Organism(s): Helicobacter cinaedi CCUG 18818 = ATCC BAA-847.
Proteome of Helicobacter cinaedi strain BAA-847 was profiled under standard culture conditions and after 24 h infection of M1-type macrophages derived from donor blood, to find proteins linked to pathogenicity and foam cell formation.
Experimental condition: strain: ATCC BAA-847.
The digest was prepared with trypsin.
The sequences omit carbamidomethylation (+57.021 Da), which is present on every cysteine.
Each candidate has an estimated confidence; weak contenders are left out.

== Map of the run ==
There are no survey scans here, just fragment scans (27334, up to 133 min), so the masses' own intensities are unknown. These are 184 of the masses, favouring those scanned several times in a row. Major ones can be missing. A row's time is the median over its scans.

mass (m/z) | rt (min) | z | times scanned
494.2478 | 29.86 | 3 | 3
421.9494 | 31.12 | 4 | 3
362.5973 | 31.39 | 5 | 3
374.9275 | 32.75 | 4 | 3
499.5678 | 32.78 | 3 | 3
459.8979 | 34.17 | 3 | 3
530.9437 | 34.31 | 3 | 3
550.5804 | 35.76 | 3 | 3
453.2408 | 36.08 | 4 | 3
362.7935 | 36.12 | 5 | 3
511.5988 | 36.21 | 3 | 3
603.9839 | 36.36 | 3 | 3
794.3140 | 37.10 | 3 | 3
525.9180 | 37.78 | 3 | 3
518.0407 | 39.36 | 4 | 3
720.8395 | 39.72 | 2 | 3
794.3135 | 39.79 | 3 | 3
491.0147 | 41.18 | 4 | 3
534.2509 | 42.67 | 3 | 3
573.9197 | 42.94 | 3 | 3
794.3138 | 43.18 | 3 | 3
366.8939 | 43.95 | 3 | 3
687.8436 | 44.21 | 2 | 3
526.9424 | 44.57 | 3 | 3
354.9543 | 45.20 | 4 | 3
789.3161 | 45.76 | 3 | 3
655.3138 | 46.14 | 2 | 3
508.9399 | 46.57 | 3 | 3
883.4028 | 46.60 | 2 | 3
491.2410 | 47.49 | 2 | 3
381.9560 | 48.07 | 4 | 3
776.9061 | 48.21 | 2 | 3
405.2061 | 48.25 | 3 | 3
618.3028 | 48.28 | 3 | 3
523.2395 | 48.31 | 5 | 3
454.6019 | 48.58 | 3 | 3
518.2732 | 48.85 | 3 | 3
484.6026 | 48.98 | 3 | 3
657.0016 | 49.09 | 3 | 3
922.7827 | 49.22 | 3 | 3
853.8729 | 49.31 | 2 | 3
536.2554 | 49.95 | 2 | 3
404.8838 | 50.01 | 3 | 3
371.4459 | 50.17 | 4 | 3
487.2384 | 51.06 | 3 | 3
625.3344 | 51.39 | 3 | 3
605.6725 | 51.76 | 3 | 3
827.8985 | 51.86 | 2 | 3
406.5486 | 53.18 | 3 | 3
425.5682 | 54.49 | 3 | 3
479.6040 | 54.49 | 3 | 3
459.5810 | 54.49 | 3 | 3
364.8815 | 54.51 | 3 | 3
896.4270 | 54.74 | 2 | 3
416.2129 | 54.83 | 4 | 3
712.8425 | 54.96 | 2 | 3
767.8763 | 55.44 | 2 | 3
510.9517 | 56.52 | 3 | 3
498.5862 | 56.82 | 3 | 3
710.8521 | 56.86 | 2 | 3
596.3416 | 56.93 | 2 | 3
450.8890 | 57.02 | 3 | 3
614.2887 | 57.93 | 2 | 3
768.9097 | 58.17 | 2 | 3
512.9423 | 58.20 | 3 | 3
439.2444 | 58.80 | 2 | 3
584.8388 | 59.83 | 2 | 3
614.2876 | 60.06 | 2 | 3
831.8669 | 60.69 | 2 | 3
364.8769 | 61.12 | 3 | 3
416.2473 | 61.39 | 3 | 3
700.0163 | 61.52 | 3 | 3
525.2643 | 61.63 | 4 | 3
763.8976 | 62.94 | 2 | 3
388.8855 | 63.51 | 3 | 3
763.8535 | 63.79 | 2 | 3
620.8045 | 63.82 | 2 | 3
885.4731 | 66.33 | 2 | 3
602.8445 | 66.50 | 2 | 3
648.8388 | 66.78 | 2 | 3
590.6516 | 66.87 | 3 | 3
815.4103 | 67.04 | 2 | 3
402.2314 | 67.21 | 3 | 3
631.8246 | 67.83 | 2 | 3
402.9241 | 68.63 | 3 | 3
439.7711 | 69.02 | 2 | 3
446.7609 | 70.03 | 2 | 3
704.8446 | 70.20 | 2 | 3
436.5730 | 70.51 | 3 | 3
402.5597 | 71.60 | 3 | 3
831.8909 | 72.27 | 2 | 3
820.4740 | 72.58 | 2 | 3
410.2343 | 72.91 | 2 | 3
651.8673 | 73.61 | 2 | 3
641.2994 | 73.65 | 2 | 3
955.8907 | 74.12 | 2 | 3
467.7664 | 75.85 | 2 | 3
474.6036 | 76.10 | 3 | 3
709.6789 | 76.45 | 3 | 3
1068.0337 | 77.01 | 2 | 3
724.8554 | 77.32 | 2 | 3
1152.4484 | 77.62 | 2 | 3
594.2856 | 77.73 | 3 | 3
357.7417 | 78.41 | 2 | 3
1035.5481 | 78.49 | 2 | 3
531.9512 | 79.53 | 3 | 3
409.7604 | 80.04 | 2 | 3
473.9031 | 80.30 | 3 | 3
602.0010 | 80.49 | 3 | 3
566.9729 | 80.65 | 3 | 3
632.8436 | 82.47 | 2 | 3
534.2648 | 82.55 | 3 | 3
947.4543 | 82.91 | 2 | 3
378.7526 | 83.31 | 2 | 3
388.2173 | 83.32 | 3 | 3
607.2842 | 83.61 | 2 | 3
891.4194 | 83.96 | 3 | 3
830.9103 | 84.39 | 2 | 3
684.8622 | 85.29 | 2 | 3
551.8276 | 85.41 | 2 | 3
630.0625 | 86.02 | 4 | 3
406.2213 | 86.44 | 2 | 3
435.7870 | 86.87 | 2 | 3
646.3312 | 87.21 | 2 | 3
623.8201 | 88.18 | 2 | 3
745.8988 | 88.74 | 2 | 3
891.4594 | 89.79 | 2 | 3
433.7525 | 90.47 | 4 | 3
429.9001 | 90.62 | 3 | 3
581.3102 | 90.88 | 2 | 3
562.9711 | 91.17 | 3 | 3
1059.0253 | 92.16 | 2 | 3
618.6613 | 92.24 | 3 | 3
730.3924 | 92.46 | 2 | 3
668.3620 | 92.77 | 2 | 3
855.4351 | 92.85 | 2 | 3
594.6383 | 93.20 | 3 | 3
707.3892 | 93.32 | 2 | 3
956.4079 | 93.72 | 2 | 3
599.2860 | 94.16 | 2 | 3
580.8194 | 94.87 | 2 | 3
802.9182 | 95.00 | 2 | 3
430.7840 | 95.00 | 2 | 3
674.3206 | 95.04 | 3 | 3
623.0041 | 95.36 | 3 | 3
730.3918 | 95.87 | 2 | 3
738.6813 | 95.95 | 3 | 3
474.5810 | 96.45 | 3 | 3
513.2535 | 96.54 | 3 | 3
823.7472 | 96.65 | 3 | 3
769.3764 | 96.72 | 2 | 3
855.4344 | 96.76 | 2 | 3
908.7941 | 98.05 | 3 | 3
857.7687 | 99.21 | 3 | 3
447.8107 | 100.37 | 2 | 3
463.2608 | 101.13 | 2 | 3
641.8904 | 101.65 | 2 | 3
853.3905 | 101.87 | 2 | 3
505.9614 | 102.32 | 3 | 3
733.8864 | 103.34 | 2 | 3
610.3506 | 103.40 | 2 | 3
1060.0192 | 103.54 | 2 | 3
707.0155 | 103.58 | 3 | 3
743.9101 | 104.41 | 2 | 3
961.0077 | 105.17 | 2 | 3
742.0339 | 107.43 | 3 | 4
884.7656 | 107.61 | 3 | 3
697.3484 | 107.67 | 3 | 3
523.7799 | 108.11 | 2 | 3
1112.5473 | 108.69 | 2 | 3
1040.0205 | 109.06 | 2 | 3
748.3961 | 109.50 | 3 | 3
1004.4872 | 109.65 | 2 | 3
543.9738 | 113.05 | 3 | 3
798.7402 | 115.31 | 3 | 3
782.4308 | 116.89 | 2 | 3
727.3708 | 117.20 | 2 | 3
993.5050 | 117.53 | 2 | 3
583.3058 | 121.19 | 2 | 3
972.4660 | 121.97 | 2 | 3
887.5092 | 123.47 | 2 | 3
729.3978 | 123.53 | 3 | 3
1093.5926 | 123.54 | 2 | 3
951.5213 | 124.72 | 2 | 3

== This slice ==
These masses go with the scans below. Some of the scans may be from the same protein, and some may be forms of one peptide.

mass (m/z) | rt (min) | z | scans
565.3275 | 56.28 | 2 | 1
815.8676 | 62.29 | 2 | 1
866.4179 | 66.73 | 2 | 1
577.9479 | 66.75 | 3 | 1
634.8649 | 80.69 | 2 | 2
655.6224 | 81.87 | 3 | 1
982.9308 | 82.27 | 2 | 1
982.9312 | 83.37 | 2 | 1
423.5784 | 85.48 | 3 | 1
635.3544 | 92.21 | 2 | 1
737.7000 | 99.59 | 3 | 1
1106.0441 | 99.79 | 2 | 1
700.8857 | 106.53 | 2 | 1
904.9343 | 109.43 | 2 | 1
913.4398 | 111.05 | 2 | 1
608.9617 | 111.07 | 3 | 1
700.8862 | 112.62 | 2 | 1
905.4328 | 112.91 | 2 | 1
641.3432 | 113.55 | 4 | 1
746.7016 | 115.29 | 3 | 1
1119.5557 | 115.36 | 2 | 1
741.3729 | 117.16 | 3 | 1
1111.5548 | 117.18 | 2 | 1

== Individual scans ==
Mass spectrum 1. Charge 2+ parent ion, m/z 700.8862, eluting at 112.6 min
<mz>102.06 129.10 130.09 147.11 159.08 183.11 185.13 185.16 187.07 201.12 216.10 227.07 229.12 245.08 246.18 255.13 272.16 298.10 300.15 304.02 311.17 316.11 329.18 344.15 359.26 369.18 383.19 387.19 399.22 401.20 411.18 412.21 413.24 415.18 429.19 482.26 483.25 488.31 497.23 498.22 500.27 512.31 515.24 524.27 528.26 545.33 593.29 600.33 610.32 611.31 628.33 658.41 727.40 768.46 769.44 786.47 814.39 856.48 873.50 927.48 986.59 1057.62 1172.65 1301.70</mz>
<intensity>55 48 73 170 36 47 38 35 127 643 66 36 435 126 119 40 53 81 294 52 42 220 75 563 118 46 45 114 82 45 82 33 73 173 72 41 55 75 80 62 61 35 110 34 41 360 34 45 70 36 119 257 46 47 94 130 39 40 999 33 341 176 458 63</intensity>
Peak annotations: 147.11 y1 +K | 246.18 y2 +V | 359.26 y3 +L | 488.31 y4 +E | 545.33 y5 +G | 658.41 y6 +L | 786.47 y7 +Q | 873.50 y8 +S | 986.59 y9 +L | 1057.62 y10 +A | 1172.65 y11 +D | 1301.70 y12 +E | 229.12 b2 +VE | 344.15 b3 +D | 415.18 b4 +A | 528.26 b5 +L | 129.10 y1-H2O | 130.09 y1-NH3 | 768.46 y7-H2O | 769.44 y7-NH3 | 856.48 y8-NH3 | 201.12 a2 | 387.19 a4 | 500.27 a5 | 159.08 internal DA-CO | 185.13 internal AL | 187.07 internal DA | 216.10 internal SQ | 227.07 internal ED-H2O | 245.08 internal ED | 272.16 internal ALS | 298.10 internal EDA-H2O | 300.15 internal DAL | 311.17 internal LSQ-H2O | 316.11 internal EDA | 329.18 internal LSQ | 399.22 internal GELV | 413.24 internal LGEL | 429.19 internal EDAL | 102.06 immonium E
Best candidate: VEDALSQLGELVK - almost certain, 99%
Source protein: Isocitrate dehydrogenase [NADP] (HCBAA847_2314, A0AAI8MQD2)

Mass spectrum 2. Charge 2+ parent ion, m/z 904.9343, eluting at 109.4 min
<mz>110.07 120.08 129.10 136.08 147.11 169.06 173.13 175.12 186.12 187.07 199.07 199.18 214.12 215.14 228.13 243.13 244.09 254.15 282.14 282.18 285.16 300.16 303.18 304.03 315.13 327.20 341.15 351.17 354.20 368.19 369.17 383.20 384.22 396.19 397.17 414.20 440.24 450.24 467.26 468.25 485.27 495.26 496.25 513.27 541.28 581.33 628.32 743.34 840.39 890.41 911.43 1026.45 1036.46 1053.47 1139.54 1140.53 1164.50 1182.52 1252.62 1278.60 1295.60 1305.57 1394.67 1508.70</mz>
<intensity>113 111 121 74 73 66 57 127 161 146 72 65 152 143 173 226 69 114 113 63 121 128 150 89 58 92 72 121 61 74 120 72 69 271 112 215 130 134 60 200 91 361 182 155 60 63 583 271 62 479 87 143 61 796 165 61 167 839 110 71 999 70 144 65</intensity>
Peak annotations: 147.11 y1 +K | 840.39 y7 | 911.43 y8 +A | 1026.45 y9 +D | 1139.54 y10 +L | 1252.62 y11 +I | 243.13 b2 +LE | 129.10 y1-H2O | 215.14 a2 | 120.08 immonium F
Best candidate: LEANEILDATFMDAQK - highly likely, 85%
Source protein: Isocitrate dehydrogenase [NADP] (HCBAA847_2314, A0AAI8MQD2)

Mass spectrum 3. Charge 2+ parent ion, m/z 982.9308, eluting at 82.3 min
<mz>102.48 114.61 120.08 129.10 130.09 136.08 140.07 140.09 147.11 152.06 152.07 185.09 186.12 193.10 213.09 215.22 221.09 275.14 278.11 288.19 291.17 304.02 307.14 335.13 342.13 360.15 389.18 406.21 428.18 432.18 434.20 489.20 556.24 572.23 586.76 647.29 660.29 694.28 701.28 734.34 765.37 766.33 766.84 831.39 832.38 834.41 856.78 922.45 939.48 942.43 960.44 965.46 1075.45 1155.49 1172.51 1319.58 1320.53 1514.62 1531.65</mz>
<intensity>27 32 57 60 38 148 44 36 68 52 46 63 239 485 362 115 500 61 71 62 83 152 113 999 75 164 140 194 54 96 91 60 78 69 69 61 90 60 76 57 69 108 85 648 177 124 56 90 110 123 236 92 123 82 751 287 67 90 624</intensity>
Peak annotations: 147.11 y1 +K | 831.39 y7 | 960.44 y8 +E | 1075.45 y9 +D | 1172.51 y10 +P | 1319.58 y11 +F | 660.29 y11++ | 1531.65 y13 +PD | 766.33 y13++ | 221.09 b2 +GY | 335.13 b3 +N | 434.20 b4 +V | 129.10 y1-H2O | 130.09 y1-NH3 | 942.43 y8-H2O | 1155.49 y10-NH3 | 1514.62 y13-NH3 | 193.10 a2 | 307.14 a3 | 406.21 a4 | 185.09 internal PS | 213.09 internal PD | 278.11 internal YN | 342.13 internal PDE | 360.15 internal PDF | 428.18 internal EPSN | 489.20 internal FPDE | 556.24 internal PSNEQ | 572.23 internal PDFPD | 701.28 internal PDFPDE | 120.08 immonium F | 136.08 immonium Y
Best candidate: GYNVPDFPDEPSNEQEK - almost certain, 99%
Source protein: Isocitrate dehydrogenase [NADP] (HCBAA847_2314, A0AAI8MQD2)

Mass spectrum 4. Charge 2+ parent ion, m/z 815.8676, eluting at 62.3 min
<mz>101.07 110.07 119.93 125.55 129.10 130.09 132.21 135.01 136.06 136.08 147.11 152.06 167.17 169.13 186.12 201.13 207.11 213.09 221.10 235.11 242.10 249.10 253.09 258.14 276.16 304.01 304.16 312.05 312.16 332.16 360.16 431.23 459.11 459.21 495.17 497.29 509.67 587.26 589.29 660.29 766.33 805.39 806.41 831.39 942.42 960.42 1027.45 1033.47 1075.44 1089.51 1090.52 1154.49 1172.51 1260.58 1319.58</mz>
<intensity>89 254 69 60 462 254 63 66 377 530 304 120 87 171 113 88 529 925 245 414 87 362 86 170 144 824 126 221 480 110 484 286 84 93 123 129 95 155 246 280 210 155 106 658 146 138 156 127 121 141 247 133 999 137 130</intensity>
Against scan 3, this peptide measures about 334.13 Da lighter. The peaks in common include that scan's y1, y7, y8, y9, y10, y11, y11++ and y13++.
Peak annotations: 147.11 y1 +K | 276.16 y2 +E | 831.39 y7 | 960.42 y8 +E | 1075.44 y9 +D | 1172.51 y10 +P | 1319.58 y11 +F | 660.29 y11++ | 766.33 y13++ +PD | 312.16 b3 +VPD | 129.10 y1-H2O | 130.09 y1-NH3 | 258.14 y2-H2O | 942.42 y8-H2O | 1154.49 y10-H2O | 169.13 a2 | 360.16 internal PDF | 101.07 immonium Q
Best candidate: VPDFPDEPSNEQEK - almost certain, 99%
Source protein: Isocitrate dehydrogenase [NADP] (HCBAA847_2314, A0AAI8MQD2)

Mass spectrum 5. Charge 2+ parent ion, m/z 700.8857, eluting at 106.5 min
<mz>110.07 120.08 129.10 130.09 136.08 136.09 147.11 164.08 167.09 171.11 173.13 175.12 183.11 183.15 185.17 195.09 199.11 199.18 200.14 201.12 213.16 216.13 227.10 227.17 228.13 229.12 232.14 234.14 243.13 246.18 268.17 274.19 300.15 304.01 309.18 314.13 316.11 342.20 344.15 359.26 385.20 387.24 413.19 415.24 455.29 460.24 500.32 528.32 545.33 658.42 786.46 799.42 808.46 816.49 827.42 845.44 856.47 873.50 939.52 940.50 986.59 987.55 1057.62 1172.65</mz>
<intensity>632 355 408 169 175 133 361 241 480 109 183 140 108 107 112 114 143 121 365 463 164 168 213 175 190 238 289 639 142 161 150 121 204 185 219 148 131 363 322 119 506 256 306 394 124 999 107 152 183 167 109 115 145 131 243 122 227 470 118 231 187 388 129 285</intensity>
The same precursor as scan 1, but 6 min earlier. Recurring here: that scan's y3, y5, y6, y7, y8, y9, y10 and y11.
Peak annotations: 147.11 y1 +K | 246.18 y2 +V | 359.26 y3 +L | 545.33 y5 +GE | 658.42 y6 +L | 786.46 y7 +Q | 873.50 y8 +S | 986.59 y9 +L | 1057.62 y10 +A | 1172.65 y11 +D | 229.12 b2 +VE | 344.15 b3 +D | 129.10 y1-H2O | 130.09 y1-NH3 | 856.47 y8-NH3 | 201.12 a2 | 300.15 internal DAL | 316.11 internal EDA | 342.20 internal ELV
Best candidate: VEDALSQLGELVK - almost certain, 99%
Source protein: Isocitrate dehydrogenase [NADP] (HCBAA847_2314, A0AAI8MQD2)

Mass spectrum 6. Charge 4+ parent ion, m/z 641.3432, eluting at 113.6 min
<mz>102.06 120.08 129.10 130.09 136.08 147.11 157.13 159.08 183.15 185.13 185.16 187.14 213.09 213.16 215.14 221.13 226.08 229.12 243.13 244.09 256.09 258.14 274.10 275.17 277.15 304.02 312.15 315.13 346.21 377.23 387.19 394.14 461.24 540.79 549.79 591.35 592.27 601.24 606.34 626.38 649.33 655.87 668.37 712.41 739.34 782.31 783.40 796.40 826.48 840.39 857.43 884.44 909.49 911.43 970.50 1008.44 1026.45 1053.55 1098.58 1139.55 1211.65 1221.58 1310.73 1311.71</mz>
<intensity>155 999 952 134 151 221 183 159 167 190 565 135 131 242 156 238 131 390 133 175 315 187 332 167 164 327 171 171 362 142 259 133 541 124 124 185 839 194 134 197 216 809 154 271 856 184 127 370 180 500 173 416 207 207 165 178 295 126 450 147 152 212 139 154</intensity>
Compared with scan 2, the neutral mass is about 753.49 Da heavier. The peaks in common include that scan's y1, y7, y8, y9 and y10.
Peak annotations: 147.11 y1 +K | 275.17 y2 +Q | 346.21 y3 +A | 461.24 y4 +D | 592.27 y5 +M | 739.34 y6 +F | 840.39 y7 +T | 911.43 y8 +A | 1026.45 y9 +D | 1139.55 y10 +L | 213.16 b2 +VL | 626.38 b6 | 591.35 b11++ | 1310.73 b12 +E | 655.87 b12++ | 712.41 b13++ +I | 826.48 b15++ +LD | 129.10 y1-H2O | 130.09 y1-NH3 | 258.14 y2-NH3 | 1008.44 y9-H2O | 185.16 a2 | 215.14 internal LE-CO | 226.08 internal NE-H2O | 229.12 internal LD | 243.13 internal LE | 244.09 internal NE | 315.13 internal EAN | 394.14 internal FMD | 102.06 immonium E | 120.08 immonium F
Best candidate: VLKDGLKLEANEILDATFMDAQK - almost certain, 99%
Source protein: Isocitrate dehydrogenase [NADP] (HCBAA847_2314, A0AAI8MQD2)

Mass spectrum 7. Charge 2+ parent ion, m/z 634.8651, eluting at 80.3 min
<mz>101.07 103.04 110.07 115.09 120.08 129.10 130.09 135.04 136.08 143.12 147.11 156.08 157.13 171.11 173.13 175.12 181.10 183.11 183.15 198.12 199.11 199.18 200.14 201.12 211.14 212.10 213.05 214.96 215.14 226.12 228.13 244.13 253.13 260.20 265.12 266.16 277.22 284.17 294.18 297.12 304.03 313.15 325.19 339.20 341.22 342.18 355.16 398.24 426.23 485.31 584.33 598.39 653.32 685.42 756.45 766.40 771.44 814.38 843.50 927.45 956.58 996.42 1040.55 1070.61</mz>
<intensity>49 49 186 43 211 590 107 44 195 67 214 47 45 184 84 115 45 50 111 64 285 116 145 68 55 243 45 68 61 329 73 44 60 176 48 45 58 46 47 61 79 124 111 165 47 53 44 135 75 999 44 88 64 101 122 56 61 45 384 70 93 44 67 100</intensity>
Peak annotations: 147.11 y1 +K | 260.20 y2 +L | 485.31 y4 +PQ | 598.39 y5 +I | 685.42 y6 +S | 756.45 y7 +A | 843.50 y8 +S | 956.58 y9 +I | 1070.61 y10 +N | 584.33 y11++ +P | 199.11 b2 +TP | 313.15 b3 +N | 426.23 b4 +I | 129.10 y1-H2O | 130.09 y1-NH3 | 181.10 b2-H2O | 653.32 b7-H2O | 171.11 a2 | 398.24 a4 | 173.13 internal IS-CO | 183.11 internal IS-H2O | 183.15 internal IP-CO | 198.12 internal PQ-CO | 200.14 internal NI-CO | 201.12 internal IS | 211.14 internal IP | 212.10 internal PN | 226.12 internal PQ | 228.13 internal NI | 325.19 internal PNI | 339.20 internal IPQ | 101.07 immonium Q
Best candidate: TPNISASIPQLK - almost certain, 99%
Source protein: Isocitrate dehydrogenase [NADP] (HCBAA847_2314, A0AAI8MQD2)

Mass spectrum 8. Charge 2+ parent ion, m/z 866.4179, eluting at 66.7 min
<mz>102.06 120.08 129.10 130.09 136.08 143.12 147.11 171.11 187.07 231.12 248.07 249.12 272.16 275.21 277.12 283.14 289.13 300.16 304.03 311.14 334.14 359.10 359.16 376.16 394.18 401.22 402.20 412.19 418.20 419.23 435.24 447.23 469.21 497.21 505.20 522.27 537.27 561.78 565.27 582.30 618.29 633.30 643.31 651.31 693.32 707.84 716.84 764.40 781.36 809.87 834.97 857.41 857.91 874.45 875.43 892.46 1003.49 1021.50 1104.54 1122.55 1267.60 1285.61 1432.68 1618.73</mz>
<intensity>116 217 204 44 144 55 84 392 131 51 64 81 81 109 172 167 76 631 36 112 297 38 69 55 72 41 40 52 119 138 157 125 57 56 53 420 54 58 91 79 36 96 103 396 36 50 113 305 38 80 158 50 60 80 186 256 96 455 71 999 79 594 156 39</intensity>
Peak annotations: 147.11 y1 +K | 275.21 y2 +K | 435.24 y3 +C | 522.27 y4 +S | 651.31 y5 +E | 764.40 y6 +I | 892.46 y7 +Q | 1021.50 y8 +E | 1122.55 y9 +T | 561.78 y9++ | 1285.61 y10 +Y | 643.31 y10++ | 1432.68 y11 +F | 716.84 y11++ | 781.36 y12++ +E | 1618.73 y13 +G | 809.87 y13++ | 171.11 b2 +LG | 300.16 b3 +E | 447.23 b4 +F | 129.10 y1-H2O | 130.09 y1-NH3 | 633.30 y5-H2O | 874.45 y7-H2O | 875.43 y7-NH3 | 1003.49 y8-H2O | 1104.54 y9-H2O | 1267.60 y10-H2O | 707.84 y11-H2O++ | 693.32 b6-H2O | 143.12 a2 | 272.16 a3 | 419.23 a4 | 857.41 precursor-H2O++ | 187.07 internal GE | 248.07 internal SC | 249.12 internal EF-CO | 277.12 internal EF | 283.14 internal FY-CO | 289.13 internal CK | 311.14 internal FY | 334.14 internal GEF | 359.16 internal TEQ | 394.18 internal FYT-H2O | 412.19 internal FYT | 497.21 internal GEFY | 505.20 internal ESCK | 102.06 immonium E | 120.08 immonium F | 136.08 immonium Y | 857.91 precursor-H2O++ M+1
Best candidate: LGEFYTEQIESCKK - almost certain, 99%
Source protein: Isocitrate dehydrogenase [NADP] (HCBAA847_2314, A0AAI8MQD2)

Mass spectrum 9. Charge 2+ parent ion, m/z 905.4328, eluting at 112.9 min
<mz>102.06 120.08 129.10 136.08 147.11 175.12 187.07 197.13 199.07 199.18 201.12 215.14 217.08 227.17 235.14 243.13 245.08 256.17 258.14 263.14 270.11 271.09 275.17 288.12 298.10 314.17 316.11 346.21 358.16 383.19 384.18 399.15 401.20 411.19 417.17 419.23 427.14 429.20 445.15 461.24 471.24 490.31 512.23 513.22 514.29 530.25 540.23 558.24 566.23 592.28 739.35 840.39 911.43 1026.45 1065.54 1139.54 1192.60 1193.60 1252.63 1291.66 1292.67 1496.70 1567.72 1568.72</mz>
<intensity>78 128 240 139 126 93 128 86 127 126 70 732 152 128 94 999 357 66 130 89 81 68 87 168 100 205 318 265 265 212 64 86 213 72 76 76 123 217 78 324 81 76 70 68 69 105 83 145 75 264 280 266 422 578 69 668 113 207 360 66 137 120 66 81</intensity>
Compared with scan 2, this peptide measures about 1.00 Da heavier. The peaks in common include that scan's b2, y1, y7, y8, y9, y10 and y11.
Peak annotations: 147.11 y1 +K | 275.17 y2 +Q | 346.21 y3 +A | 461.24 y4 +D | 592.28 y5 +M | 739.35 y6 +F | 840.39 y7 +T | 911.43 y8 +A | 1026.45 y9 +D | 1139.54 y10 +L | 1252.63 y11 +I | 1496.70 y13 +N(+0.98)E | 1567.72 y14 +A | 243.13 b2 +LE | 314.17 b3 +A | 429.20 b4 +N(+0.98) | 558.24 b5 +E | 129.10 y1-H2O | 258.14 y2-NH3 | 411.19 b4-H2O | 540.23 b5-H2O | 215.14 a2 | 401.20 a4 | 187.07 internal AN(+0.98) | 199.18 internal IL-CO | 217.08 internal N(+0.98)E-CO | 227.17 internal IL | 245.08 internal N(+0.98)E | 270.11 internal DAT-H2O | 288.12 internal DAT | 298.10 internal EAN(+0.98)-H2O | 316.11 internal EAN(+0.98) | 358.16 internal N(+0.98)EI | 445.15 internal EAN(+0.98)E | 471.24 internal N(+0.98)EIL | 102.06 immonium E | 120.08 immonium F | 1568.72 y14 M+1
Best candidate: LEAN(+0.98)EILDATFMDAQK - almost certain, 99%
Source protein: Isocitrate dehydrogenase [NADP] (HCBAA847_2314, A0AAI8MQD2)

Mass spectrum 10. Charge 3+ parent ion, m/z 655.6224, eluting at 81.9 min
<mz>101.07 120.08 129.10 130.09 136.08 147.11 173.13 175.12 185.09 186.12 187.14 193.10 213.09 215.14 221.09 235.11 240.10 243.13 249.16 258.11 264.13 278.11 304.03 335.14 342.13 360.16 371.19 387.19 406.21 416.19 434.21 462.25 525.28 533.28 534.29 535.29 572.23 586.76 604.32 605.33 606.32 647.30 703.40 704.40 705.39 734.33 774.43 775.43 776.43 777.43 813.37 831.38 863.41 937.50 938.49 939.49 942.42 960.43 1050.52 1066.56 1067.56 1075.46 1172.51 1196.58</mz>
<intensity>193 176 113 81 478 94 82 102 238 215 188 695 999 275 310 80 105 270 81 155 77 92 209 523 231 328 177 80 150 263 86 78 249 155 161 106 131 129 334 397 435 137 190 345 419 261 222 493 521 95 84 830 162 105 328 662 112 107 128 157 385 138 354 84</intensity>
Same neutral mass as scan 3, in a different charge state and at about the same time. The peaks in common include scan 3's b2, b3, b4, y1, y7, y8, y9 and y10.
Peak annotations: 147.11 y1 +K | 647.30 y5 | 734.33 y6 +S | 831.38 y7 +P | 416.19 y7++ | 960.43 y8 +E | 1075.46 y9 +D | 1172.51 y10 +P | 586.76 y10++ | 221.09 b2 +GY | 335.14 b3 +N | 434.21 b4 +V | 129.10 y1-H2O | 130.09 y1-NH3 | 387.19 y3-NH3 | 813.37 y7-H2O | 942.42 y8-H2O | 193.10 a2 | 406.21 a4 | 342.13 internal PDE | 360.16 internal PDF | 572.23 internal PDFPD | 101.07 immonium Q | 120.08 immonium F | 136.08 immonium Y
Best candidate: GYNVPDFPDEPSNEQEK - almost certain, 99%
Source protein: Isocitrate dehydrogenase [NADP] (HCBAA847_2314, A0AAI8MQD2)
Probable second peptide in the scan: IEQYAVAAMVGR, 2+, precursor 654.34. Ions: 175.12 y1 | 243.13 b2 | 371.19 b3 | 462.25 y4 | 604.32 y6 | 774.43 y8

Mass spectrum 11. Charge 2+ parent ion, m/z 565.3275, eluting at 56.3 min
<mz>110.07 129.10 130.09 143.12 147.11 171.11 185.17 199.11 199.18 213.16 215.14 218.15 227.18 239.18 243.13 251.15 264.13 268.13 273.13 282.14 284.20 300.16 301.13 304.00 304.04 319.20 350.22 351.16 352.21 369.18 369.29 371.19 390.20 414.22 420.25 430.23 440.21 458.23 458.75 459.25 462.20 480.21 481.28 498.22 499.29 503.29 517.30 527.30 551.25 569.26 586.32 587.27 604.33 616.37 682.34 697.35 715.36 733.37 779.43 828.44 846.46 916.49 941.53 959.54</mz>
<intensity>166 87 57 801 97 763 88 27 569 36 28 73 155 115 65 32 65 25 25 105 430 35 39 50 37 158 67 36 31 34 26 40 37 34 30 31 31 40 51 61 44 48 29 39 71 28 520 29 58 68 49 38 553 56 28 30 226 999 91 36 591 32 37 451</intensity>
Peak annotations: 147.11 y1 +K | 218.15 y2 +A | 319.20 y3 +T | 420.25 y4 +T | 517.30 y5 +P | 604.33 y6 +S | 733.37 y7 +E | 846.46 y8 +I | 959.54 y9 +L | 171.11 b2 +AV | 284.20 b3 +L | 129.10 y1-H2O | 130.09 y1-NH3 | 499.29 y5-H2O | 586.32 y6-H2O | 715.36 y7-H2O | 828.44 y8-H2O | 941.53 y9-H2O | 143.12 a2 | 185.17 internal VL-CO | 199.11 internal PT | 199.18 internal LI-CO | 213.16 internal VL | 215.14 internal IE-CO | 227.18 internal LI | 243.13 internal IE | 282.14 internal PTT-H2O | 300.16 internal PTT | 371.19 internal PTTA
Best candidate: AVLIESPTTAK - almost certain, 99%
Source protein: Isocitrate dehydrogenase [NADP] (HCBAA847_2314, A0AAI8MQD2)

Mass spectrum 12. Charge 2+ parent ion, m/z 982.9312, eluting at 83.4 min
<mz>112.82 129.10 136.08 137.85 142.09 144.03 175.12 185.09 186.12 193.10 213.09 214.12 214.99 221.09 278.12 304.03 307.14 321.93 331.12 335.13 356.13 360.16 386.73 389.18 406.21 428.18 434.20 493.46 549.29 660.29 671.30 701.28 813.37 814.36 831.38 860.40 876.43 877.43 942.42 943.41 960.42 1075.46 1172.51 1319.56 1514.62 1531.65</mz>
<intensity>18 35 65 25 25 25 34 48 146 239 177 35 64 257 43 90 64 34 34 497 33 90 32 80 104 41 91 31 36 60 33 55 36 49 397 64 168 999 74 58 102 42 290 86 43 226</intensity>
The same precursor as scan 3. Shared peaks include scan 3's b4, y7, y8, y9, y10, y11, y11++ and y13.
Peak annotations: 831.38 y7 | 960.42 y8 +E | 1075.46 y9 +D | 1172.51 y10 +P | 1319.56 y11 +F | 660.29 y11++ | 1531.65 y13 +PD | 221.09 b2 +GY | 335.13 b3 +N | 434.20 b4 +V | 129.10 y1-H2O | 813.37 y7-H2O | 814.36 y7-NH3 | 942.42 y8-H2O | 1514.62 y13-NH3 | 193.10 a2 | 307.14 a3 | 406.21 a4 | 185.09 internal PS | 186.12 internal NV-CO | 213.09 internal PD | 214.12 internal NV | 331.12 internal SNE | 360.16 internal PDF | 428.18 internal EPSN | 701.28 internal PDFPDE | 136.08 immonium Y
Best candidate: GYNVPDFPDEPSNEQEK - almost certain, 99%
Source protein: Isocitrate dehydrogenase [NADP] (HCBAA847_2314, A0AAI8MQD2)

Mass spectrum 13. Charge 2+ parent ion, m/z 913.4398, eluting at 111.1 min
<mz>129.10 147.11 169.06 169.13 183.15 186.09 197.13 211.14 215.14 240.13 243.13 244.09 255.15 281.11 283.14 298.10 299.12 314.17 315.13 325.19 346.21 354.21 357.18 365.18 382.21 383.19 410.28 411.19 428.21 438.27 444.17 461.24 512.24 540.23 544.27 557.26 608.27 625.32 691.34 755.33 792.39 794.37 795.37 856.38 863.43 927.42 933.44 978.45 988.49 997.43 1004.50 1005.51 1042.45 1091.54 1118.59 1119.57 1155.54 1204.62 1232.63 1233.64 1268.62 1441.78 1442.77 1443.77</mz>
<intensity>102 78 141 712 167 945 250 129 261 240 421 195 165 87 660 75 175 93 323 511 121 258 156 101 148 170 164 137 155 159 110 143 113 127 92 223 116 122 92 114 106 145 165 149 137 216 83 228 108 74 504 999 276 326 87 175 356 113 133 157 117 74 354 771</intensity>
Peak annotations: 147.11 y1 +K | 346.21 y3 +AQ | 461.24 y4 +D | 608.27 y5 +M(+15.99) | 755.33 y6 +F | 856.38 y7 +T | 927.42 y8 +A | 1042.45 y9 +D | 1155.54 y10 +L | 1268.62 y11 +I | 243.13 b2 +LE | 314.17 b3 +A | 428.21 b4 +N | 557.26 b5 +E | 129.10 y1-H2O | 544.27 y5-CH4SO | 691.34 y6-CH4SO | 792.39 y7-CH4SO | 863.43 y8-CH4SO | 978.45 y9-CH4SO | 1091.54 y10-CH4SO | 1204.62 y11-CH4SO | 411.19 b4-NH3 | 540.23 b5-NH3 | 215.14 a2 | 315.13 internal EAN | 357.18 internal NEI | 444.17 internal EANE
Best candidate: LEANEILDATFM(+15.99)DAQK at M+1 - almost certain, 99%
Source protein: Isocitrate dehydrogenase [NADP] (HCBAA847_2314, A0AAI8MQD2)

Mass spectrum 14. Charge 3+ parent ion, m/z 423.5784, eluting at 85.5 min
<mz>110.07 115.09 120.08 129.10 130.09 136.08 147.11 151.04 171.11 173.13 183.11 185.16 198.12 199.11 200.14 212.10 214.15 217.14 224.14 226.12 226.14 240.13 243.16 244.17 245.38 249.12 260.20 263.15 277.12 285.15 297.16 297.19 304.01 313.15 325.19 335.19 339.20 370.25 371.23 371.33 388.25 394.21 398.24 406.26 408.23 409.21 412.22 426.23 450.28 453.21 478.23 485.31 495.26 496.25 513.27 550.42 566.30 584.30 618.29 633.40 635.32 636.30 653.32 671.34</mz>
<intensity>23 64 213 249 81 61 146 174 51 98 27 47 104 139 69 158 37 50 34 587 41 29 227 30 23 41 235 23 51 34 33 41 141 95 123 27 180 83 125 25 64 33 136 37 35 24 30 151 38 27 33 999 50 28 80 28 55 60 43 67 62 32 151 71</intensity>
The same neutral mass as scan 7, at another charge, but 5 min later. The peaks in common include that scan's b2, b3, b4, y1, y2 and y4.
Peak annotations: 147.11 y1 +K | 260.20 y2 +L | 388.25 y3 +Q | 485.31 y4 +P | 243.16 y4++ | 199.11 b2 +TP | 313.15 b3 +N | 426.23 b4 +I | 513.27 b5 +S | 671.34 b7 +AS | 129.10 y1-H2O | 130.09 y1-NH3 | 370.25 y3-H2O | 371.23 y3-NH3 | 409.21 b4-NH3 | 566.30 b6-H2O | 653.32 b7-H2O | 171.11 a2 | 285.15 a3 | 198.12 internal PQ-CO | 212.10 internal PN | 226.12 internal PQ | 325.19 internal PNI | 339.20 internal IPQ
Best candidate: TPNISASIPQLK - almost certain, 99%
Source protein: Isocitrate dehydrogenase [NADP] (HCBAA847_2314, A0AAI8MQD2)

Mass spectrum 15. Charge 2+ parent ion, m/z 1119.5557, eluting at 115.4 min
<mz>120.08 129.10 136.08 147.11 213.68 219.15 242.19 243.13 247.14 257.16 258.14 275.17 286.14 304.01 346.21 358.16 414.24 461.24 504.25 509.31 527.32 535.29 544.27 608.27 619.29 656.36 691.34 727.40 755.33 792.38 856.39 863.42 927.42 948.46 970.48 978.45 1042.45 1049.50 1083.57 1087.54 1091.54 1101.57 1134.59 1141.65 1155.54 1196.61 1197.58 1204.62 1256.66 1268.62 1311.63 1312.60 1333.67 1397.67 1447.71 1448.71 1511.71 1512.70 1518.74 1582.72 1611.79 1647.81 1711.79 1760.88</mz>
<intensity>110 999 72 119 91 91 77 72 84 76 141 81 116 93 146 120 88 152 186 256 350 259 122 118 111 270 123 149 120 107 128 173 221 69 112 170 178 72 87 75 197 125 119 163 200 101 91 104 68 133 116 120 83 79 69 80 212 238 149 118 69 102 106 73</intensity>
Against scan 6, the neutral mass is about 324.25 Da lighter. The peaks in common include that scan's y1, y2, y3 and y4.
Peak annotations: 147.11 y1 +K | 275.17 y2 +Q | 346.21 y3 +A | 461.24 y4 +D | 608.27 y5 +M(+15.99) | 755.33 y6 +F | 856.39 y7 +T | 927.42 y8 +A | 1042.45 y9 +D | 1155.54 y10 +L | 1268.62 y11 +I | 1397.67 y12 +E | 1511.71 y13 +N | 1711.79 y15 +EA | 286.14 b3 +DGL | 414.24 b4 +K | 527.32 b5 +L | 656.36 b6 +E | 727.40 b7 +A | 970.48 b9 +NE | 1083.57 b10 +I | 129.10 y1-H2O | 257.16 y2-H2O | 544.27 y5-CH4SO | 691.34 y6-CH4SO | 863.42 y8-CH4SO | 978.45 y9-CH4SO | 1091.54 y10-CH4SO | 1204.62 y11-CH4SO | 1333.67 y12-CH4SO | 1447.71 y13-CH4SO | 1518.74 y14-CH4SO | 1760.88 y16-CH4SO | 509.31 b5-H2O | 258.14 a3 | 242.19 internal LK | 243.13 internal LE | 120.08 immonium F | 1448.71 y13-CH4SO M+1 | 1512.70 y13 M+1
Best candidate: DGLKLEANEILDATFM(+15.99)DAQK - almost certain, 99%
Source protein: Isocitrate dehydrogenase [NADP] (HCBAA847_2314, A0AAI8MQD2)

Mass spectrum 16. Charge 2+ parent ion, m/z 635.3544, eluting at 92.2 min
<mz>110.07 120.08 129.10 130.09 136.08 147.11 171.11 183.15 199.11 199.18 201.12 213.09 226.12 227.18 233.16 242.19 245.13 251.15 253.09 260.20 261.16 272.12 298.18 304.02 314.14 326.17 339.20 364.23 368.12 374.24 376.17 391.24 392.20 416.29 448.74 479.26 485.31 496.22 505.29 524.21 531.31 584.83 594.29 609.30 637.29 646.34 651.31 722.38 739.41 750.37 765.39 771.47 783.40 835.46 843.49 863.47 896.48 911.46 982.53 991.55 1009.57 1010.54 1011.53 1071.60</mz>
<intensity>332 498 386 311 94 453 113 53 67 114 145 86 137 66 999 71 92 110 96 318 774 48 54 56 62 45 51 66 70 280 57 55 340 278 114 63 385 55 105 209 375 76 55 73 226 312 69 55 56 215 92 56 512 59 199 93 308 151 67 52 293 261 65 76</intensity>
Against scan 7, this peptide measures about 0.98 Da heavier. Shared peaks include that scan's b2, y1, y2, y4 and y8. Moved by the same mass, divided by the ion's charge: that scan's b3 to 314.14, y10 to 1071.60, y11++ to 584.83.
Peak annotations: 147.11 y1 +K | 260.20 y2 +L | 485.31 y4 +PQ | 843.49 y8 | 1071.60 y10 +N(+0.98)I | 584.83 y11++ +P | 199.11 b2 +TP | 314.14 b3 +N(+0.98) | 129.10 y1-H2O | 130.09 y1-NH3 | 242.19 y2-H2O | 171.11 a2
Best candidate: TPN(+0.98)ISASIPQLK - almost certain, 99%
Source protein: Isocitrate dehydrogenase [NADP] (HCBAA847_2314, A0AAI8MQD2)

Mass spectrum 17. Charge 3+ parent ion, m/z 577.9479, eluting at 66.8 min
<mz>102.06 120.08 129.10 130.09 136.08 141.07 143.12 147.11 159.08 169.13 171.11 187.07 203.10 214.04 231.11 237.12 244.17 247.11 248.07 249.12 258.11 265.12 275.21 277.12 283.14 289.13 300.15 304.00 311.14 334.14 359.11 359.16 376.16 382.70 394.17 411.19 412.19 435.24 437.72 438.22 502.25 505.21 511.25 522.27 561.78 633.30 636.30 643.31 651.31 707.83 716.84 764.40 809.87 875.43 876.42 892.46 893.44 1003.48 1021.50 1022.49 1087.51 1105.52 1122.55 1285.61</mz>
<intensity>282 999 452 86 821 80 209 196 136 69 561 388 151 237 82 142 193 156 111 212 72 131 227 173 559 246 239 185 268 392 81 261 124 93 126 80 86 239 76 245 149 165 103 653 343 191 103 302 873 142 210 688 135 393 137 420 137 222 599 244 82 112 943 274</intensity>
The same neutral mass as scan 8, in a different charge state and at about the same time. The peaks in common include scan 8's y7, y8, y9, y9++, y10, y10++, y11++ and y13++.
Peak annotations: 147.11 y1 +K | 275.21 y2 +K | 435.24 y3 +C | 522.27 y4 +S | 651.31 y5 +E | 764.40 y6 +I | 382.70 y6++ | 892.46 y7 +Q | 1021.50 y8 +E | 511.25 y8++ | 1122.55 y9 +T | 561.78 y9++ | 1285.61 y10 +Y | 643.31 y10++ | 716.84 y11++ +F | 809.87 y13++ +GE | 171.11 b2 +LG | 300.15 b3 +E | 129.10 y1-H2O | 130.09 y1-NH3 | 633.30 y5-H2O | 875.43 y7-NH3 | 437.72 y7-H2O++ | 438.22 y7-NH3++ | 1003.48 y8-H2O | 502.25 y8-H2O++ | 1105.52 y9-NH3 | 707.83 y11-H2O++ | 143.12 a2 | 159.08 internal GE-CO | 187.07 internal GE | 237.12 internal YT-CO | 247.11 internal YT-H2O | 248.07 internal SC | 249.12 internal EF-CO | 258.11 internal EQ | 265.12 internal YT | 277.12 internal EF | 283.14 internal FY-CO | 311.14 internal FY | 334.14 internal GEF | 359.16 internal TEQ | 394.17 internal FYT-H2O | 412.19 internal FYT | 505.21 internal ESCK | 102.06 immonium E | 120.08 immonium F | 136.08 immonium Y
Best candidate: LGEFYTEQIESCKK - almost certain, 99%
Source protein: Isocitrate dehydrogenase [NADP] (HCBAA847_2314, A0AAI8MQD2)

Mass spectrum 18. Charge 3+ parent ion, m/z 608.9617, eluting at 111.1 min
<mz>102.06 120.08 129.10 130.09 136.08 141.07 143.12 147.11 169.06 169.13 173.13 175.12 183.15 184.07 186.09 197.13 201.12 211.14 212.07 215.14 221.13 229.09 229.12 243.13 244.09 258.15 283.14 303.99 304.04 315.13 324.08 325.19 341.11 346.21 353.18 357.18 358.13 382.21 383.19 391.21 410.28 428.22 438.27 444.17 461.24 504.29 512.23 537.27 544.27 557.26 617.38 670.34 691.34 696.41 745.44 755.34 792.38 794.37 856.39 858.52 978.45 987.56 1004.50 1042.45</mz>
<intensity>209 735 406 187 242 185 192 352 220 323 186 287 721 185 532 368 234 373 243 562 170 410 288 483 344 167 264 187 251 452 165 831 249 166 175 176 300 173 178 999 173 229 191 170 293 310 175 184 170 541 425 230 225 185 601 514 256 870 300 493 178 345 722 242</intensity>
Against scan 2, this peptide measures about 16.01 Da heavier. Recurring here: scan 2's b2 and y1. Moved by the same mass: that scan's y7 to 856.39, y9 to 1042.45.
Peak annotations: 147.11 y1 +K | 346.21 y3 +AQ | 461.24 y4 +D | 755.34 y6 +FM(+15.99) | 856.39 y7 +T | 1042.45 y9 +DA | 243.13 b2 +LE | 428.22 b4 +AN | 557.26 b5 +E | 670.34 b6 +I | 129.10 y1-H2O | 130.09 y1-NH3 | 258.15 y2-NH3 | 544.27 y5-CH4SO | 691.34 y6-CH4SO | 978.45 y9-CH4SO | 215.14 a2 | 315.13 internal EAN | 357.18 internal NEI | 444.17 internal EANE | 102.06 immonium E | 120.08 immonium F
Best candidate: LEANEILDATFM(+15.99)DAQK - almost certain, 99%
Source protein: Isocitrate dehydrogenase [NADP] (HCBAA847_2314, A0AAI8MQD2)
Probable second peptide in the scan: ANPVPINIPIGAEENFK, 3+, precursor 608.33. Ions: 186.09 b2 | 283.14 b3 | 382.21 b4 | 537.27 y4 | 794.37 y7 | 1004.50 y9

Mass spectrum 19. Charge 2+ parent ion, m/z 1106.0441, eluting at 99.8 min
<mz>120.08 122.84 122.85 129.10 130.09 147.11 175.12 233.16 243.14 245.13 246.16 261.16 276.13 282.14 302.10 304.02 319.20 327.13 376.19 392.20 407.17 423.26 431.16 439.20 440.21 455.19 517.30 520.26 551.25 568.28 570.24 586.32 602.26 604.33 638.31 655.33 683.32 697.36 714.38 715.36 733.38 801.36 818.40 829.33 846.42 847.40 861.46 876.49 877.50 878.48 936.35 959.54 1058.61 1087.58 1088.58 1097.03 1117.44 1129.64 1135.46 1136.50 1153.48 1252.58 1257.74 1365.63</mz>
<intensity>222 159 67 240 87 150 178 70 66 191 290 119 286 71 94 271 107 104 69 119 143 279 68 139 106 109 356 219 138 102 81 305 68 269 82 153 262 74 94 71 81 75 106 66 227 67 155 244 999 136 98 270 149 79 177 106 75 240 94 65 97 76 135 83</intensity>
Compared with scan 11, the neutral mass is about 1081.43 Da heavier. Recurring here: that scan's y1, y3, y5, y6 and y9. Moved by the same mass: scan 11's b3 to 1365.63 (b12 here).
Peak annotations: 147.11 y1 +K | 319.20 y3 +TA | 517.30 y5 +PT | 604.33 y6 +S | 959.54 y9 +LIE | 1058.61 y10 +V | 1129.64 y11 +A | 1257.74 y12 +K | 302.10 b3 +EGD | 1153.48 b10 | 1365.63 b12 +VL | 683.32 b12++ | 129.10 y1-H2O | 130.09 y1-NH3 | 586.32 y6-H2O | 715.36 y7-H2O | 431.16 b4-H2O | 936.35 b8-H2O | 1135.46 b10-H2O | 1097.03 precursor-H2O++ | 120.08 immonium F
Best candidate: EGDFFDNEKAVLIESPTTAK - almost certain, 99%
Source protein: Isocitrate dehydrogenase [NADP] (HCBAA847_2314, A0AAI8MQD2)

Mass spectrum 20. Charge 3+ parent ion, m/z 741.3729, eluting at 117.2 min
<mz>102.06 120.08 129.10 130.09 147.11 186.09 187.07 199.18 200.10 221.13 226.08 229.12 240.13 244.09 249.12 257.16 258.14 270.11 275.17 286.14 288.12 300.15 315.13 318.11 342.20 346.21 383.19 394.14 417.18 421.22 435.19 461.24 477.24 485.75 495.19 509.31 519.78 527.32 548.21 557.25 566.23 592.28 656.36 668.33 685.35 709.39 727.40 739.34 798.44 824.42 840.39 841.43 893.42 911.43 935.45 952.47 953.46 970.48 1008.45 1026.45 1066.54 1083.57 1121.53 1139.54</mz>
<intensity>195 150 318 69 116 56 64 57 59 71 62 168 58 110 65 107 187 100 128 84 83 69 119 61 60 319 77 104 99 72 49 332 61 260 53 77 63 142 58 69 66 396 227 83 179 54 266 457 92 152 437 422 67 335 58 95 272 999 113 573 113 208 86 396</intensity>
Relative to scan 15, the neutral mass is about 16.00 Da lighter. The peaks in common include scan 15's b6, b7, b9, b10, y1, y2, y3 and y4. Shifted by that mass: scan 15's y5 to 592.28, y6 to 739.34, y7 to 840.39, y8 to 911.43, y9 to 1026.45.
Peak annotations: 147.11 y1 +K | 275.17 y2 +Q | 346.21 y3 +A | 461.24 y4 +D | 592.28 y5 +M | 739.34 y6 +F | 840.39 y7 +T | 911.43 y8 +A | 1026.45 y9 +D | 1139.54 y10 +L | 286.14 b3 +DGL | 527.32 b5 +KL | 656.36 b6 +E | 727.40 b7 +A | 421.22 b8++ +N | 970.48 b9 +E | 485.75 b9++ | 1083.57 b10 +I | 129.10 y1-H2O | 130.09 y1-NH3 | 257.16 y2-H2O | 893.42 y8-H2O | 1008.45 y9-H2O | 1121.53 y10-H2O | 509.31 b5-H2O | 709.39 b7-H2O | 824.42 b8-NH3 | 952.47 b9-H2O | 953.46 b9-NH3 | 477.24 b9-NH3++ | 1066.54 b10-NH3 | 258.14 a3 | 186.09 internal AN | 187.07 internal DA | 200.10 internal AQ | 221.13 internal TF-CO | 226.08 internal NE-H2O | 229.12 internal LD | 244.09 internal NE | 249.12 internal TF | 270.11 internal DAT-H2O | 288.12 internal DAT | 300.15 internal LDA | 315.13 internal EAN | 318.11 internal MDA | 342.20 internal ILD | 394.14 internal FMD | 435.19 internal DATF | 495.19 internal TFMD | 102.06 immonium E | 120.08 immonium F
Best candidate: DGLKLEANEILDATFMDAQK - almost certain, 99%
Source protein: Isocitrate dehydrogenase [NADP] (HCBAA847_2314, A0AAI8MQD2)

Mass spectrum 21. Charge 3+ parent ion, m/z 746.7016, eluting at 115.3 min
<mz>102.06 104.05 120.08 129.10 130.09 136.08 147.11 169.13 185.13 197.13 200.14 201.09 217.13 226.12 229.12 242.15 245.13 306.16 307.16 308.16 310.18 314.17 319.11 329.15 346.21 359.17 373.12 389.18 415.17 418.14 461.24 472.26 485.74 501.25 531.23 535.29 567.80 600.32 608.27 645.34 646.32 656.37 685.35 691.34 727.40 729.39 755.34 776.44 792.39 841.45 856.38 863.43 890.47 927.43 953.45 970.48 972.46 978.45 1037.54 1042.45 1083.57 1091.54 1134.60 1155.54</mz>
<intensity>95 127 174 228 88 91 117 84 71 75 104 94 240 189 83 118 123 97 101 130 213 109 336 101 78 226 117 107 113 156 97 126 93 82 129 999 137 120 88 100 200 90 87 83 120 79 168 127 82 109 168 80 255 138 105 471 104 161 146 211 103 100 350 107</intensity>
Same neutral mass as scan 15, at another charge and at about the same time. Recurring here: scan 15's y3, y4, y5, y6, y7, y8, y9 and y10.
Peak annotations: 147.11 y1 +K | 346.21 y3 +AQ | 461.24 y4 +D | 608.27 y5 +M(+15.99) | 755.34 y6 +F | 856.38 y7 +T | 927.43 y8 +A | 1042.45 y9 +D | 1155.54 y10 +L | 656.37 b6 | 727.40 b7 +A | 841.45 b8 +N | 970.48 b9 +E | 485.74 b9++ | 1083.57 b10 +I | 129.10 y1-H2O | 130.09 y1-NH3 | 691.34 y6-CH4SO | 792.39 y7-CH4SO | 863.43 y8-CH4SO | 978.45 y9-CH4SO | 1091.54 y10-CH4SO | 953.45 b9-NH3 | 314.17 internal LEA | 102.06 immonium E | 104.05 immonium M | 120.08 immonium F
Best candidate: DGLKLEANEILDATFM(+15.99)DAQK - almost certain, 99%
Source protein: Isocitrate dehydrogenase [NADP] (HCBAA847_2314, A0AAI8MQD2)

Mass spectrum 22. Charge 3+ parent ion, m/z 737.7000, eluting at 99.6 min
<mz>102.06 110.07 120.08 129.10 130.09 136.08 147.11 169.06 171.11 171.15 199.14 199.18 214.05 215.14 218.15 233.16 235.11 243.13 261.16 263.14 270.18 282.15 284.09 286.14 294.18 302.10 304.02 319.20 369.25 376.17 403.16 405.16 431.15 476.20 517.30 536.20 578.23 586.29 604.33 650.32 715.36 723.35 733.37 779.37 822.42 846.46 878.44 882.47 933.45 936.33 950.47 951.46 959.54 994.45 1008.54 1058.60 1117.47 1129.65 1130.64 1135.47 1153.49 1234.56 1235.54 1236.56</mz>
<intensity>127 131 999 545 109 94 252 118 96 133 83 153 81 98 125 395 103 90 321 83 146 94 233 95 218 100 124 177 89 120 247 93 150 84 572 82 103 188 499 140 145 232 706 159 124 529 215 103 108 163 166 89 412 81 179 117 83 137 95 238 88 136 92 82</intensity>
Same neutral mass as scan 19, at another charge and at about the same time. Shared peaks include scan 19's b10, y1, y3, y5, y6, y9, y10 and y11.
Peak annotations: 147.11 y1 +K | 218.15 y2 +A | 319.20 y3 +T | 517.30 y5 +PT | 604.33 y6 +S | 733.37 y7 +E | 846.46 y8 +I | 959.54 y9 +L | 1058.60 y10 +V | 1129.65 y11 +A | 302.10 b3 +EGD | 1153.49 b10 | 129.10 y1-H2O | 130.09 y1-NH3 | 715.36 y7-H2O | 169.06 b2-H2O | 284.09 b3-H2O | 431.15 b4-H2O | 578.23 b5-H2O | 936.33 b8-H2O | 1135.47 b10-H2O | 102.06 a1 | 171.11 internal AV | 215.14 internal IE-CO | 243.13 internal IE | 286.14 internal SPT | 120.08 immonium F
Best candidate: EGDFFDNEKAVLIESPTTAK - almost certain, 99%
Source protein: Isocitrate dehydrogenase [NADP] (HCBAA847_2314, A0AAI8MQD2)

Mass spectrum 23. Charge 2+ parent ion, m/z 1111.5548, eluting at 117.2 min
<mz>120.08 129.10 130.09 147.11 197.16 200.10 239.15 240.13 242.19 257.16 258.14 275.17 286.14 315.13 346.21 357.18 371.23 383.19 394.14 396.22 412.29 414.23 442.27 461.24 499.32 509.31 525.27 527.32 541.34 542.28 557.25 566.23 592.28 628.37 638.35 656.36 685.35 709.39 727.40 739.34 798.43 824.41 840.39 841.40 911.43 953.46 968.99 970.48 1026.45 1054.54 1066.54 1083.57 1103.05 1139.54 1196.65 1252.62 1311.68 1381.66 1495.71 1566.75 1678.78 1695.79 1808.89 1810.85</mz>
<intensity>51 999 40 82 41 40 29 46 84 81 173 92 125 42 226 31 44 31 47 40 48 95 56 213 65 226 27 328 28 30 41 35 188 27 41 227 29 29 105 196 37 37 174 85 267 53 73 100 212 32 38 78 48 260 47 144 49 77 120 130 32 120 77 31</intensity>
Same neutral mass as scan 20, in a different charge state and at about the same time. The peaks in common include scan 20's y3, y4, y5, y6, y7, y8, y9 and y10.
Peak annotations: 147.11 y1 +K | 275.17 y2 +Q | 346.21 y3 +A | 461.24 y4 +D | 592.28 y5 +M | 739.34 y6 +F | 840.39 y7 +T | 911.43 y8 +A | 1026.45 y9 +D | 1139.54 y10 +L | 1252.62 y11 +I | 1381.66 y12 +E | 1495.71 y13 +N | 1566.75 y14 +A | 1695.79 y15 +E | 1808.89 y16 +L | 968.99 y17++ +K | 286.14 b3 +DGL | 414.23 b4 +K | 527.32 b5 +L | 656.36 b6 +E | 727.40 b7 +A | 970.48 b9 +NE | 1083.57 b10 +I | 542.28 b10++ | 1196.65 b11 +L | 1311.68 b12 +D | 129.10 y1-H2O | 130.09 y1-NH3 | 257.16 y2-H2O | 396.22 b4-H2O | 509.31 b5-H2O | 638.35 b6-H2O | 709.39 b7-H2O | 824.41 b8-NH3 | 953.46 b9-NH3 | 1066.54 b10-NH3 | 258.14 a3 | 499.32 a5 | 628.37 a6 | 1103.05 precursor-NH3++ | 200.10 internal AQ | 242.19 internal LK | 315.13 internal EAN | 357.18 internal NEI | 371.23 internal KLE | 394.14 internal FMD | 412.29 internal GLKL | 442.27 internal KLEA | 120.08 immonium F
Best candidate: DGLKLEANEILDATFMDAQK - almost certain, 99%
Source protein: Isocitrate dehydrogenase [NADP] (HCBAA847_2314, A0AAI8MQD2)

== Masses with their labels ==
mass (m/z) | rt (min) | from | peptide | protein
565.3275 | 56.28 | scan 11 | AVLIESPTTAK | Isocitrate dehydrogenase [NADP] (A0AAI8MQD2)
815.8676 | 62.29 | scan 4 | VPDFPDEPSNEQEK | Isocitrate dehydrogenase [NADP] (A0AAI8MQD2)
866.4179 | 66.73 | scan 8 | LGEFYTEQIESCKK | Isocitrate dehydrogenase [NADP] (A0AAI8MQD2)
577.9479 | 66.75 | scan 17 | LGEFYTEQIESCKK | Isocitrate dehydrogenase [NADP] (A0AAI8MQD2)
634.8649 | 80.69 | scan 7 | TPNISASIPQLK | Isocitrate dehydrogenase [NADP] (A0AAI8MQD2)
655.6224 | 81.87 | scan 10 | GYNVPDFPDEPSNEQEK | Isocitrate dehydrogenase [NADP] (A0AAI8MQD2)
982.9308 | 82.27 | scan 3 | GYNVPDFPDEPSNEQEK | Isocitrate dehydrogenase [NADP] (A0AAI8MQD2)
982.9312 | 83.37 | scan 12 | GYNVPDFPDEPSNEQEK | Isocitrate dehydrogenase [NADP] (A0AAI8MQD2)
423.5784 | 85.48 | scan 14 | TPNISASIPQLK | Isocitrate dehydrogenase [NADP] (A0AAI8MQD2)
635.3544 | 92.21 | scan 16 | TPN(+0.98)ISASIPQLK | Isocitrate dehydrogenase [NADP] (A0AAI8MQD2)
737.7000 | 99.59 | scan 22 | EGDFFDNEKAVLIESPTTAK | Isocitrate dehydrogenase [NADP] (A0AAI8MQD2)
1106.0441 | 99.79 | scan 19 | EGDFFDNEKAVLIESPTTAK | Isocitrate dehydrogenase [NADP] (A0AAI8MQD2)
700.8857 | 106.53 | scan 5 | VEDALSQLGELVK | Isocitrate dehydrogenase [NADP] (A0AAI8MQD2)
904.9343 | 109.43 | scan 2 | LEANEILDATFMDAQK | Isocitrate dehydrogenase [NADP] (A0AAI8MQD2)
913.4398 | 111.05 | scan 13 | LEANEILDATFM(+15.99)DAQK at M+1 | Isocitrate dehydrogenase [NADP] (A0AAI8MQD2)
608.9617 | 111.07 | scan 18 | LEANEILDATFM(+15.99)DAQK | Isocitrate dehydrogenase [NADP] (A0AAI8MQD2)
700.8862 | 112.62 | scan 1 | VEDALSQLGELVK | Isocitrate dehydrogenase [NADP] (A0AAI8MQD2)
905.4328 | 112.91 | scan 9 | LEAN(+0.98)EILDATFMDAQK | Isocitrate dehydrogenase [NADP] (A0AAI8MQD2)
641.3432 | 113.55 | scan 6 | VLKDGLKLEANEILDATFMDAQK | Isocitrate dehydrogenase [NADP] (A0AAI8MQD2)
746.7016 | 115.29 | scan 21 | DGLKLEANEILDATFM(+15.99)DAQK | Isocitrate dehydrogenase [NADP] (A0AAI8MQD2)
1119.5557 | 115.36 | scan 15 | DGLKLEANEILDATFM(+15.99)DAQK | Isocitrate dehydrogenase [NADP] (A0AAI8MQD2)
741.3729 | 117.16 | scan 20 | DGLKLEANEILDATFMDAQK | Isocitrate dehydrogenase [NADP] (A0AAI8MQD2)
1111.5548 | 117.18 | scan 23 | DGLKLEANEILDATFMDAQK | Isocitrate dehydrogenase [NADP] (A0AAI8MQD2)

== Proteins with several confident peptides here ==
- Scans 1, 2, 3, 4, 5, 6, 7, 8, 9, 10, 11, 12, 13, 14, 15, 16, 17, 18, 19, 20, 21, 22 and 23: 10 peptides of Isocitrate dehydrogenase [NADP] (HCBAA847_2314, A0AAI8MQD2). These scans cover residues 59-71, 80-91, 101-117, 175-194 and 205-241 of its 734 residues.